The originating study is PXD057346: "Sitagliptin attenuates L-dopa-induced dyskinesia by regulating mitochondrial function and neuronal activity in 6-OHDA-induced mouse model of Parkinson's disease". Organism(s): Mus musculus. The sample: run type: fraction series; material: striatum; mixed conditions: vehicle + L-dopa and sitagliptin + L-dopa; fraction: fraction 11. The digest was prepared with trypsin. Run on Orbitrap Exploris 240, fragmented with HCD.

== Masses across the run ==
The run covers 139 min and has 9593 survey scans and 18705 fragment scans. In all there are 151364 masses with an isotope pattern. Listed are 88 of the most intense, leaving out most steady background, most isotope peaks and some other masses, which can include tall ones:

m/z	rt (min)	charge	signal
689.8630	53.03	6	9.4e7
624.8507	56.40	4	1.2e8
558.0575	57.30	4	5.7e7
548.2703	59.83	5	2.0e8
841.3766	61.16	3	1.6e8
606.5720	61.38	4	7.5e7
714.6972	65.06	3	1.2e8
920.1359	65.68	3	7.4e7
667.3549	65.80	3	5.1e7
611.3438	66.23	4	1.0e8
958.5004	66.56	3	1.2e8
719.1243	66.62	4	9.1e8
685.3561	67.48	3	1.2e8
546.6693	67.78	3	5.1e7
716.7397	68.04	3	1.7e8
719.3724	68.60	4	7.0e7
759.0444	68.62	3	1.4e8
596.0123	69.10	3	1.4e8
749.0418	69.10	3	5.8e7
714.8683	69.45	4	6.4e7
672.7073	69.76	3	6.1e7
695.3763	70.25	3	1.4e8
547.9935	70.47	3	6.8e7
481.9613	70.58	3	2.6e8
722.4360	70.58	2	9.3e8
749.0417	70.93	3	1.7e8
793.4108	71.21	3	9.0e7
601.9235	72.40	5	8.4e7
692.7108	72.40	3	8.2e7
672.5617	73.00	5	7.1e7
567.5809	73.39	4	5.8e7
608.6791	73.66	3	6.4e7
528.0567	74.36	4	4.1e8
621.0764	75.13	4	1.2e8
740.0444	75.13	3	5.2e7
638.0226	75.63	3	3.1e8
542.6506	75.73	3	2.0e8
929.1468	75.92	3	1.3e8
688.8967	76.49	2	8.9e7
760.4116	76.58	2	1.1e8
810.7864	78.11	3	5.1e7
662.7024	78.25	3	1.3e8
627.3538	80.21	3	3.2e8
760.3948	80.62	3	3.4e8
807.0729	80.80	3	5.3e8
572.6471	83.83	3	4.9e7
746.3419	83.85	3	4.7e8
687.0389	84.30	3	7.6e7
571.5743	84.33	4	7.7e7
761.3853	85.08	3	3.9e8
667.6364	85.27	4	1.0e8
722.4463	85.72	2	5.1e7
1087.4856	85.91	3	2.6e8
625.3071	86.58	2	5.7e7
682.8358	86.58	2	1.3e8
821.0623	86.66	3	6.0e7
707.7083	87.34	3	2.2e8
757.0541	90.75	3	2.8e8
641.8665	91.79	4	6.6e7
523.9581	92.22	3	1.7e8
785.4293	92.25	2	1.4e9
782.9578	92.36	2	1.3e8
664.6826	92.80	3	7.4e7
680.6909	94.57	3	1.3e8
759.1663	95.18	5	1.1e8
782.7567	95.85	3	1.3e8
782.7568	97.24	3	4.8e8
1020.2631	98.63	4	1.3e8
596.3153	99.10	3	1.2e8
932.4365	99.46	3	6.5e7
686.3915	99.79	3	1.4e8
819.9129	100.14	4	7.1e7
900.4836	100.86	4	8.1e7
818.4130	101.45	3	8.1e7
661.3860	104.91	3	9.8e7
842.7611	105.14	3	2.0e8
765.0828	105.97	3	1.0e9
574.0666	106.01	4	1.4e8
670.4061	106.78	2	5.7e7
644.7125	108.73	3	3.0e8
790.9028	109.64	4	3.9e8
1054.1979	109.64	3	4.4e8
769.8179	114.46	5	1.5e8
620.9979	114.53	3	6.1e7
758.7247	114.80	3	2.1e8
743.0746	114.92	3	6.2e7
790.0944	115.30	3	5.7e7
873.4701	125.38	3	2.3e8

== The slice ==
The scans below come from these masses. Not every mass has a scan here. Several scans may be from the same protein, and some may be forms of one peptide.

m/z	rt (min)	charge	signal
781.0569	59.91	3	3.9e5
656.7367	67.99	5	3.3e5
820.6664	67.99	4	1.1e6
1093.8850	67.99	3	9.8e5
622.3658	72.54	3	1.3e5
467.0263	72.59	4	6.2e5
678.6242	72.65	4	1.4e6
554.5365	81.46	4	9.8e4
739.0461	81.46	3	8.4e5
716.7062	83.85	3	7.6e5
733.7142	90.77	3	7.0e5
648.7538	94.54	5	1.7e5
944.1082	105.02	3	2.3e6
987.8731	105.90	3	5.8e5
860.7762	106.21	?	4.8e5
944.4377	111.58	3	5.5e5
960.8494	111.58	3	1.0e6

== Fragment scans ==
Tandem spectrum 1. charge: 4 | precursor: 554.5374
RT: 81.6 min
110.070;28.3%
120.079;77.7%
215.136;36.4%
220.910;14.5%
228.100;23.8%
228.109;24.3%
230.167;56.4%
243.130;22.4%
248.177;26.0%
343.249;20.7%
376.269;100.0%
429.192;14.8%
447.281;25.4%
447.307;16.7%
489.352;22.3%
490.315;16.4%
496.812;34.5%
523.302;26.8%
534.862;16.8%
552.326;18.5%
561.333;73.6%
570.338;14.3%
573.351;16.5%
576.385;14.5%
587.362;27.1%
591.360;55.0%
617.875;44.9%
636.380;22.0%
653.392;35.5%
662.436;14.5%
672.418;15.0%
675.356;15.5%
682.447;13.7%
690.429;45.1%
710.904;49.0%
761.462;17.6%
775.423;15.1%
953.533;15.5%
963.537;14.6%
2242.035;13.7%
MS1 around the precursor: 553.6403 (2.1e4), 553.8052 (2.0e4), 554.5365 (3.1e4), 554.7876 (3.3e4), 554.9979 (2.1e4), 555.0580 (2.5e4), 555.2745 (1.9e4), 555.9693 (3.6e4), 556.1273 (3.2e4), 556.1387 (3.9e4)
Top hit: [TMT6plex]-IFTVAQMDDNSIQM[Oxidation]K[TMT6plex] [98%]
From: Solute carrier family 12 member 5 (Slc12a5, Q91V14) (or a close relative)
Labelled peaks: imm. F = 120.079; intact tag = 230.167; b1 = 343.249; y1 = 376.269; b2 = 490.315; y2 = 523.302; b3-H2O = 573.351; y3-CH4SO = 587.362; b3 = 591.360; a4 = 662.436; b4-H2O = 672.418; b4 = 690.429; b5 = 761.462

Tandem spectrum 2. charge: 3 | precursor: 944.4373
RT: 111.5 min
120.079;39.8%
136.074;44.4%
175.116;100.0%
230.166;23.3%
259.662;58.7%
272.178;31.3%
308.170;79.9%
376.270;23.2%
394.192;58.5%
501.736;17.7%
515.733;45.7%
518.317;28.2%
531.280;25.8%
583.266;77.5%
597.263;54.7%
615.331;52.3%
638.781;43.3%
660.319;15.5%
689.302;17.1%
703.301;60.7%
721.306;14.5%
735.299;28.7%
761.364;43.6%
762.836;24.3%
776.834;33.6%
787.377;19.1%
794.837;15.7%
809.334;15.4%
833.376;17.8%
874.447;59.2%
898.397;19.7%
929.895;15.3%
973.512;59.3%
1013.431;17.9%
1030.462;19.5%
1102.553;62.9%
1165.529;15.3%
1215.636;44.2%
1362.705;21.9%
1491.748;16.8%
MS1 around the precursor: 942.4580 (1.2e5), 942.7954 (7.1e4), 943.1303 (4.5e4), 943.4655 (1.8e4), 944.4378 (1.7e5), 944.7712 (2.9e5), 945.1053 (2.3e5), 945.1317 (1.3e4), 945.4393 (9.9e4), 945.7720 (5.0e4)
Top hit: [TMT6plex]-NRN[Deamidated]GDENYM[Oxidation]EFLEVLTEQLDR [98%]
From: Solute carrier family 12 member 5 (Slc12a5, Q91V14)
Labelled peaks: imm. F = 120.079; imm. Y = 136.074; y1 = 175.116; intact tag = 230.166; b3++ = 308.170; b5++ = 394.192; b7++ = 515.733; y4 = 531.280; b8++ = 597.263; b3 = 615.331; y5 = 660.319; b10++ = 735.299; y6 = 761.364; b5 = 787.377; y7 = 874.447; b13++ = 929.895; y8 = 973.512; b7-NH3 = 1013.431; b7 = 1030.462; y9 = 1102.553; y10 = 1215.636; y11 = 1362.705; y12 = 1491.748

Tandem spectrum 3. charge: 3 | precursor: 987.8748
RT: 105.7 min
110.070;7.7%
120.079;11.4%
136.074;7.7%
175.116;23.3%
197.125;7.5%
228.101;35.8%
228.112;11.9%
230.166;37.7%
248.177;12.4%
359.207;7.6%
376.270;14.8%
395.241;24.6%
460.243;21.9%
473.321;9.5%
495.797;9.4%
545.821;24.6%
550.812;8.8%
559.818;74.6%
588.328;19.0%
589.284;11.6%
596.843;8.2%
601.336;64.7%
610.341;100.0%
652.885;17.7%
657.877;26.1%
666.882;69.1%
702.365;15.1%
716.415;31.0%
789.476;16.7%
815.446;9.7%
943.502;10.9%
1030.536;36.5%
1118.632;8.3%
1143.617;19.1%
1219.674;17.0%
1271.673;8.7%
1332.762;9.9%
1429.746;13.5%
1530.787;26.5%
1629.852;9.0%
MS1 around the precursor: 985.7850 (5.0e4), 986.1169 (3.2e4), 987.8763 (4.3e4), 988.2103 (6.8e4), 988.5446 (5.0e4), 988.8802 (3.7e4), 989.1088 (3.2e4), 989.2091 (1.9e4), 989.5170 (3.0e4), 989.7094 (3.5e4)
Top hit: [TMT6plex]-K[TMT6plex]SDVTETLVTGTQLSQLIEGLDR [99%]
From: Neogenin (Neo1, P97798)
Labelled peaks: y1 = 175.116; intact tag = 230.166; b3++ = 395.241; y4 = 460.243; b6-H2O++ = 550.812; b6++ = 559.818; y5 = 589.284; b7-H2O++ = 601.336; b7++ = 610.341; b8-H2O++ = 657.877; b8++ = 666.882; y6 = 702.365; b9++ = 716.415; b3 = 789.476; y7 = 815.446; y8 = 943.502; y9 = 1030.536; b6 = 1118.632; y10 = 1143.617; b7 = 1219.674; y11 = 1271.673; b8 = 1332.762; y13 = 1429.746; y14 = 1530.787; y15 = 1629.852

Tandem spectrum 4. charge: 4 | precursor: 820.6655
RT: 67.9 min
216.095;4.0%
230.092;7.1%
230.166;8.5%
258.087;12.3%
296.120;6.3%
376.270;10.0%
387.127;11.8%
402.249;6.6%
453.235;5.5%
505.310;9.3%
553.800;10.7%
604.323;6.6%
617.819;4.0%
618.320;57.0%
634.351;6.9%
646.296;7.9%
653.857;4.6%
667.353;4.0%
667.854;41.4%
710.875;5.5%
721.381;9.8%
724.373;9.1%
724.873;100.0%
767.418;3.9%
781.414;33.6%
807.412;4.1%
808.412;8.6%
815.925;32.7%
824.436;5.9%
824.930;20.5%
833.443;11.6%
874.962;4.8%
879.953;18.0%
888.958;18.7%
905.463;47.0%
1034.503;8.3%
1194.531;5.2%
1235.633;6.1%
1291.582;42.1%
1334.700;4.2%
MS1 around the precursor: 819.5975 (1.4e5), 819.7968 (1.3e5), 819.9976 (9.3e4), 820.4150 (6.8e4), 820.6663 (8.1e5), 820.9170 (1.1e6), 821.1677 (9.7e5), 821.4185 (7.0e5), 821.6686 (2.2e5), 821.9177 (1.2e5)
Top hit: [TMT6plex]-TK[TMT6plex]DSSEEVNLSQIVPC[Carbamidomethyl]EPSSEEK[TMT6plex] [99%]
From: Spartin (Spart, Q8R1X6)
Labelled peaks: int(SQ) = 216.095; int(PC[Carbamidomethyl]-CO) = 230.092; intact tag = 230.166; int(PC[Carbamidomethyl]) = 258.087; y1 = 376.270; int(PC[Carbamidomethyl]E) = 387.127; b3++ = 402.249; y6++ = 453.235; y2 = 505.310; b6++ = 553.800; b7++ = 618.320; y3 = 634.351; y9++ = 646.296; b8++ = 667.854; y4 = 721.381; b9++ = 724.873; b10++ = 781.414; y5 = 808.412; b11-H2O++ = 815.925; b11++ = 824.930; b12-H2O++ = 879.953; b12++ = 888.958; y6 = 905.463; y7 = 1034.503; y8 = 1194.531; b7 = 1235.633; y9 = 1291.582; b8 = 1334.700

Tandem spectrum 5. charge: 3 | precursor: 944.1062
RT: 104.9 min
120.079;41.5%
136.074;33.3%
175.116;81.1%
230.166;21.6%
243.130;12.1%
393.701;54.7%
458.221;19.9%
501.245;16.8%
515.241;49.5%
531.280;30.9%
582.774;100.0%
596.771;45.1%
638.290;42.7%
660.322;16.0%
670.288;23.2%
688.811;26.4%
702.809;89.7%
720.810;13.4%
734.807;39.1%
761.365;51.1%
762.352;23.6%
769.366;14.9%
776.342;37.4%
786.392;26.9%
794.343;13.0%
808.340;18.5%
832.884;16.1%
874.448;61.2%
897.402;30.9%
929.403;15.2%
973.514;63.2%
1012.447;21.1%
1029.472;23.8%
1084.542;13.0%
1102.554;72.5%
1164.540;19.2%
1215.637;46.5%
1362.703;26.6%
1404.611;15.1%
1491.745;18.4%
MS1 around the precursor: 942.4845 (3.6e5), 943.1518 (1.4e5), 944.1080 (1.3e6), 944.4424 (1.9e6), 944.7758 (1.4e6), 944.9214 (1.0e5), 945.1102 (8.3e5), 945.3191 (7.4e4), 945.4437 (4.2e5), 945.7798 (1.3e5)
Relative to scan 2, the neutral mass is about 0.99 Da lighter. The peaks in common include that scan's y5, y6, y7, y8, y9, y10, y11 and y12. Moved by the same mass, divided by the ion's charge: scan 2's b5 to 786.392, b5++ to 393.701, b7 to 1029.472, b7++ to 515.241, b8++ to 596.771.
Top hit: [TMT6plex]-NRNGDENYM[Oxidation]EFLEVLTEQLDR [99%]
From: Solute carrier family 12 member 5 (Slc12a5, Q91V14)
Labelled peaks: imm. F = 120.079; imm. Y = 136.074; y1 = 175.116; intact tag = 230.166; int(LE) = 243.130; b5++ = 393.701; b6++ = 458.221; b7++ = 515.241; y4 = 531.280; b8++ = 596.771; y5 = 660.322; b9++ = 670.288; b10++ = 734.807; y6 = 761.365; b5-NH3 = 769.366; b5 = 786.392; b11++ = 808.340; y7 = 874.448; b13++ = 929.403; y8 = 973.514; b7-NH3 = 1012.447; b7 = 1029.472; y9-H2O = 1084.542; y9 = 1102.554; y10 = 1215.637; y11 = 1362.703; b10-CH4SO = 1404.611; y12 = 1491.745

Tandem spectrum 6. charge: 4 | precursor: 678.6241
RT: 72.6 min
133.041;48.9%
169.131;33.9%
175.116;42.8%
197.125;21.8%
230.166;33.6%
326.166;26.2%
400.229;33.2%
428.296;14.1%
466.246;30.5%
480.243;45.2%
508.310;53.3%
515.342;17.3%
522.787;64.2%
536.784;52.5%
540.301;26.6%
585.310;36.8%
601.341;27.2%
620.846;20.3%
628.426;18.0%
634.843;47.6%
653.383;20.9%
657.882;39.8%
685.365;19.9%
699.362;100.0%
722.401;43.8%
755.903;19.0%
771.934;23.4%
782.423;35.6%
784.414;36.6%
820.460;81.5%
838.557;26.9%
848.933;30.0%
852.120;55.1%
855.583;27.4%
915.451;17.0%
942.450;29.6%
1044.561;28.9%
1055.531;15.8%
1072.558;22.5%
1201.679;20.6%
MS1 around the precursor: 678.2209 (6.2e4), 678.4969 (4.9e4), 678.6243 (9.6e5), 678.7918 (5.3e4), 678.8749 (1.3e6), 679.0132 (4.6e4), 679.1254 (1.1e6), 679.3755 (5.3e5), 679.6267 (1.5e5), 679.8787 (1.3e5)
Top hit: [TMT6plex]-GNRLEC[Carbamidomethyl]LPVELGEC[Carbamidomethyl]PLLK[TMT6plex]R [99%]
From: Volume-regulated anion channel subunit LRRC8A (Lrrc8a, Q80WG5)
Labelled peaks: imm. C(cam) = 133.041; int(PV-CO) = 169.131; y1 = 175.116; int(PV) = 197.125; intact tag = 230.166; int(PVE) = 326.166; b5++ = 400.229; y5++ = 428.296; b6++ = 480.243; y6++ = 508.310; y2-NH3 = 515.342; b7++ = 536.784; b3-NH3 = 540.301; b8++ = 585.310; y8++ = 601.341; y3-NH3 = 628.426; b9++ = 634.843; b4-NH3 = 653.383; y9++ = 657.882; b10++ = 699.362; y10++ = 722.401; b11++ = 755.903; y11++ = 771.934; b5-NH3 = 782.423; b12++ = 784.414; y12++ = 820.460; y5-NH3 = 838.557; b13++ = 848.933; y5 = 855.583; b6-NH3 = 942.450; a7 = 1044.561; b7-NH3 = 1055.531; b7 = 1072.558; y8 = 1201.679

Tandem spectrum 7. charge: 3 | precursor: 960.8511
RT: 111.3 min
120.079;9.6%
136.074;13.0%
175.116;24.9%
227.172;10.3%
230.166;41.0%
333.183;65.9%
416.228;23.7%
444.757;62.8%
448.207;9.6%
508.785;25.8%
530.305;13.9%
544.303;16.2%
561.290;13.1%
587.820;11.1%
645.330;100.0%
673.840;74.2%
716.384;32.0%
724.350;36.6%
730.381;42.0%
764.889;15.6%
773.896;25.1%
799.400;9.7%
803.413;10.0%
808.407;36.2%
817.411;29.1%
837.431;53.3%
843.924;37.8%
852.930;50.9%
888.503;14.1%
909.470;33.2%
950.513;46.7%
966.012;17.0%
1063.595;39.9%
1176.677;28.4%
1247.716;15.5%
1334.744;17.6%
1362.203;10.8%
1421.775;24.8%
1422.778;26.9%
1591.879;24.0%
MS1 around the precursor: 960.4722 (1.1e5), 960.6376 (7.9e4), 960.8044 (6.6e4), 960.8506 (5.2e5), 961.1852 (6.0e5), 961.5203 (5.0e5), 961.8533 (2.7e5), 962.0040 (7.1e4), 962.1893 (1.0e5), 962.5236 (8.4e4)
Top hit: [TMT6plex]-ADK[TMT6plex]DQASDGLSSALLILYLDSAR [99%]
From: Extended synaptotagmin-2 (Esyt2, Q3TZZ7)
Labelled peaks: imm. Y = 136.074; y1 = 175.116; int(LL) = 227.172; intact tag = 230.166; y3 = 333.183; b2 = 416.228; b4++ = 444.757; y4 = 448.207; b5++ = 508.785; b6++ = 544.303; y5 = 561.290; b7++ = 587.820; b8++ = 645.330; b9++ = 673.840; y6 = 724.350; b10++ = 730.381; b11-H2O++ = 764.889; b11++ = 773.896; b12-H2O++ = 808.407; b12++ = 817.411; y7 = 837.431; b13-H2O++ = 843.924; b13++ = 852.930; b4 = 888.503; b14++ = 909.470; y8 = 950.513; b15++ = 966.012; y9 = 1063.595; y10 = 1176.677; y11 = 1247.716; y12 = 1334.744; y13 = 1421.775; y13 13C = 1422.778; y15 = 1591.879

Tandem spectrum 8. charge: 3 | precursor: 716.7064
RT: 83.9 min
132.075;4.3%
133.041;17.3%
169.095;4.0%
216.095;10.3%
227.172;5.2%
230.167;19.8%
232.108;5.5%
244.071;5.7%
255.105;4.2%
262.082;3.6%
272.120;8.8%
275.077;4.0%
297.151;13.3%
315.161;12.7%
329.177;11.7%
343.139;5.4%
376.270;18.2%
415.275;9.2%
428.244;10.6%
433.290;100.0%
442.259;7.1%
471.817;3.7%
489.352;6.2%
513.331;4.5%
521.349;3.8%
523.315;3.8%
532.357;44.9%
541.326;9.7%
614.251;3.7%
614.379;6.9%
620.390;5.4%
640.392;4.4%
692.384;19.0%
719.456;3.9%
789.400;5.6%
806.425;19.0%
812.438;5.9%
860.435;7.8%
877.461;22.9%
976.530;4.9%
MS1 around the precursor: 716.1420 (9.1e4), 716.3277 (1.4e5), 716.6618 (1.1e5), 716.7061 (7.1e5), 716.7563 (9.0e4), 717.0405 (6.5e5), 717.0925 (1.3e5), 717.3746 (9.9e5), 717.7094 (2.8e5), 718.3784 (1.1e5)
Top hit: VSQLLVDGVC[Carbamidomethyl]TVANC[Carbamidomethyl]VGK[TMT6plex] [99%]
From: Spartin (Spart, Q8R1X6)
Labelled peaks: imm. C(cam) = 133.041; b2-H2O = 169.095; int(SQ) = 216.095; int(LL) = 227.172; intact tag = 230.167; int(C[Carbamidomethyl]T-H2O) = 244.071; int(C[Carbamidomethyl]T) = 262.082; int(VDG) = 272.120; int(NC[Carbamidomethyl]) = 275.077; b3-H2O = 297.151; b3 = 315.161; int(SQL) = 329.177; y1 = 376.270; b4 = 428.244; y2 = 433.290; int(SQLL) = 442.259; a5 = 513.331; b5-H2O = 523.315; y3 = 532.357; b5 = 541.326; b6 = 640.392; y4 = 692.384; y5-NH3 = 789.400; y5 = 806.425; b8 = 812.438; y6-NH3 = 860.435; y6 = 877.461; y7 = 976.530

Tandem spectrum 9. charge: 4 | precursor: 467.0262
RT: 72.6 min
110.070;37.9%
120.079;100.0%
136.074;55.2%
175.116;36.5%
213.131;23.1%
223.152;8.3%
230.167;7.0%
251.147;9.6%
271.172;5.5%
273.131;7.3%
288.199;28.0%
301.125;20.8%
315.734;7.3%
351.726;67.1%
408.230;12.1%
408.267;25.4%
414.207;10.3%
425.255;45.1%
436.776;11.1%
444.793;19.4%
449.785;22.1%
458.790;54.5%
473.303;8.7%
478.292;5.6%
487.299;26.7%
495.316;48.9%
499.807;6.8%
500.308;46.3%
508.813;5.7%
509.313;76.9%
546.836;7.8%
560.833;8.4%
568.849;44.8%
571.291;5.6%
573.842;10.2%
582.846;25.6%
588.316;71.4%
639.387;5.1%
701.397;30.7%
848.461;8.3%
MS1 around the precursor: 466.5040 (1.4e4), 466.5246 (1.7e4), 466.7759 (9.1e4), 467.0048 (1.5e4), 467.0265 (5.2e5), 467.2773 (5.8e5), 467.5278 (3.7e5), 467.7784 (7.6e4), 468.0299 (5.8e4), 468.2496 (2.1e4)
Top hit: [TMT6plex]-K[TMT6plex]DLTTFLYHLR [99%]
From: Solute carrier family 12 member 5 (Slc12a5, Q91V14)
Labelled peaks: imm. H = 110.070; imm. F = 120.079; imm. Y = 136.074; y1 = 175.116; y3++ = 213.131; int(HL-CO) = 223.152; intact tag = 230.167; int(HL) = 251.147; y2-NH3 = 271.172; int(YH-CO) = 273.131; y2 = 288.199; int(YH) = 301.125; b2++ = 351.726; y3-NH3 = 408.230; b3++ = 408.267; int(LYH) = 414.207; y3 = 425.255; b4-H2O++ = 449.785; b4++ = 458.790; b5-H2O++ = 500.308; b5++ = 509.313; y4-NH3 = 571.291; b6-H2O++ = 573.842; b6++ = 582.846; y4 = 588.316; b7++ = 639.387; y5 = 701.397; y6 = 848.461

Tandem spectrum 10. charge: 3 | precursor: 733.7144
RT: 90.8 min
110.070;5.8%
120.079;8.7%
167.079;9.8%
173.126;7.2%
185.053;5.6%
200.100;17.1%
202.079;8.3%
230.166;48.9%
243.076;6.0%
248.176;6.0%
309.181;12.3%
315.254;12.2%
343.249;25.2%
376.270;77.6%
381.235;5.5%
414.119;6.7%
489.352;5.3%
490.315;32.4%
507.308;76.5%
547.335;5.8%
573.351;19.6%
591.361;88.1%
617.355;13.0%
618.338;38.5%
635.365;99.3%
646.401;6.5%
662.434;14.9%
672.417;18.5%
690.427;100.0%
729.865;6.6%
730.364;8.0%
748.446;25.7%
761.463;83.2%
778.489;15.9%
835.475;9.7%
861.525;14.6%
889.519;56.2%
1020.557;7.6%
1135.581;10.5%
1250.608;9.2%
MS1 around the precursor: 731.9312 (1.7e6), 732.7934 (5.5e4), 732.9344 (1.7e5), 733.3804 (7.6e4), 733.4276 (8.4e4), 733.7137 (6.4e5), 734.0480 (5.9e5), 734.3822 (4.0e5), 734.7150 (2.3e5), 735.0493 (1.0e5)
Relative to scan 1, this peptide measures about 16.00 Da lighter. Shared peaks include that scan's b1, b2, b3, b4, b5 and y1. Moved by the same mass: scan 1's y2 to 507.308.
Top hit: [TMT6plex]-IFTVAQMDDNSIQMK[TMT6plex] [99%]
From: Solute carrier family 12 member 5 (Slc12a5, Q91V14) (or a close relative)
Labelled peaks: imm. F = 120.079; int(AQ) = 200.100; int(NS) = 202.079; intact tag = 230.166; a1 = 315.254; b1 = 343.249; y1 = 376.270; b2 = 490.315; y2 = 507.308; b3-H2O = 573.351; b3 = 591.361; y3-H2O = 617.355; y3-NH3 = 618.338; y3 = 635.365; a4 = 662.434; b4-H2O = 672.417; b4 = 690.427; y4 = 748.446; b5 = 761.463; y5 = 835.475; a6 = 861.525; b6 = 889.519; b7 = 1020.557; b8 = 1135.581; b9 = 1250.608

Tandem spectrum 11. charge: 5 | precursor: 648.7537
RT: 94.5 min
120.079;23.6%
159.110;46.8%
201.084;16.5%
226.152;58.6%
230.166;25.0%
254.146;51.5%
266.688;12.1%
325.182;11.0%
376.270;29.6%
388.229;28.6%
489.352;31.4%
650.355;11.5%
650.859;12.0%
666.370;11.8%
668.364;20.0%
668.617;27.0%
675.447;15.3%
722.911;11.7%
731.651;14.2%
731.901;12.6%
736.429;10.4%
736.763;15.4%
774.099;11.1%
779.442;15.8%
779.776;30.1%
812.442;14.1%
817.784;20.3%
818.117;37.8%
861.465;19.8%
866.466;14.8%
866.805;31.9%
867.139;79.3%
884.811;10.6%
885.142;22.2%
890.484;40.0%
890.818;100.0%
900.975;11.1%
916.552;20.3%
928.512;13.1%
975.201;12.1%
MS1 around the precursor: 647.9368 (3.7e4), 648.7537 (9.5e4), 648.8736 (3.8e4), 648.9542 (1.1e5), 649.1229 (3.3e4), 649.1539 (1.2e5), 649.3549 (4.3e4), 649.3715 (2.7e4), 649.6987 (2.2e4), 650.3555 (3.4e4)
Top hit: [Acetyl]-ASVGTLAFDEYGRPFLIIK[TMT6plex]DQDRK[TMT6plex] [90%]
From: T-complex protein 1 subunit epsilon (Cct5, P80316)
Labelled peaks: imm. F = 120.079; b2 = 201.084; intact tag = 230.166; y2++ = 266.688; y1 = 376.270; y4++ = 388.229; y14+++ = 736.429; y14+++ 13C = 736.763; y15+++ = 779.442; y15+++ 13C = 779.776; y16+++ = 817.784; y16+++ 13C = 818.117; y17+++ = 866.805; y17+++ 13C = 867.139

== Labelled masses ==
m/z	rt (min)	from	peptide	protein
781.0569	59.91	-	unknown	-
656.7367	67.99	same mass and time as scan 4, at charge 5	[TMT6plex]-TK[TMT6plex]DSSEEVNLSQIVPC[Carbamidomethyl]EPSSEEK[TMT6plex]	Spart
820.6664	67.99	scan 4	[TMT6plex]-TK[TMT6plex]DSSEEVNLSQIVPC[Carbamidomethyl]EPSSEEK[TMT6plex]	Spart
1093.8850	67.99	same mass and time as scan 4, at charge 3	[TMT6plex]-TK[TMT6plex]DSSEEVNLSQIVPC[Carbamidomethyl]EPSSEEK[TMT6plex]	Spart
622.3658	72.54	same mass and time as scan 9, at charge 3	[TMT6plex]-K[TMT6plex]DLTTFLYHLR	Slc12a5
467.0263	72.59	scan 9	[TMT6plex]-K[TMT6plex]DLTTFLYHLR	Slc12a5
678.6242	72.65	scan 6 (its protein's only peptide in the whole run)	[TMT6plex]-GNRLEC[Carbamidomethyl]LPVELGEC[Carbamidomethyl]PLLK[TMT6plex]R	Lrrc8a (rests on one peptide)
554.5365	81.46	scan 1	[TMT6plex]-IFTVAQMDDNSIQM[Oxidation]K[TMT6plex]	Slc12a5 (or a close relative)
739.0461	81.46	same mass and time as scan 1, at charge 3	[TMT6plex]-IFTVAQMDDNSIQM[Oxidation]K[TMT6plex]	Slc12a5 (or a close relative)
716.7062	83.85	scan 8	VSQLLVDGVC[Carbamidomethyl]TVANC[Carbamidomethyl]VGK[TMT6plex]	Spart
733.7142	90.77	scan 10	[TMT6plex]-IFTVAQMDDNSIQMK[TMT6plex]	Slc12a5 (or a close relative)
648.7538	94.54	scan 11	[Acetyl]-ASVGTLAFDEYGRPFLIIK[TMT6plex]DQDRK[TMT6plex]	Cct5
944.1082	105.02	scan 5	[TMT6plex]-NRNGDENYM[Oxidation]EFLEVLTEQLDR	Slc12a5
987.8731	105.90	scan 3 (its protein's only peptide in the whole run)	[TMT6plex]-K[TMT6plex]SDVTETLVTGTQLSQLIEGLDR	Neo1 (rests on one peptide)
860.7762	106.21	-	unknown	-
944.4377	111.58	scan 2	[TMT6plex]-NRN[Deamidated]GDENYM[Oxidation]EFLEVLTEQLDR	Slc12a5
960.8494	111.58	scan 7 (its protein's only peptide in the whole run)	[TMT6plex]-ADK[TMT6plex]DQASDGLSSALLILYLDSAR	Esyt2 (rests on one peptide)

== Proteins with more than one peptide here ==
- Scans 1, 2, 5, 9 and 10: 3 peptides of Solute carrier family 12 member 5 (Slc12a5, Q91V14). These scans cover residues 881-906 and 1102-1122 of its 1138 residues. 1 of the peptides could also come from a close relative.
- Scans 4 and 8: 2 peptides of Spartin (Spart, Q8R1X6). These scans cover residues 394-416 and 494-511 of its 671 residues.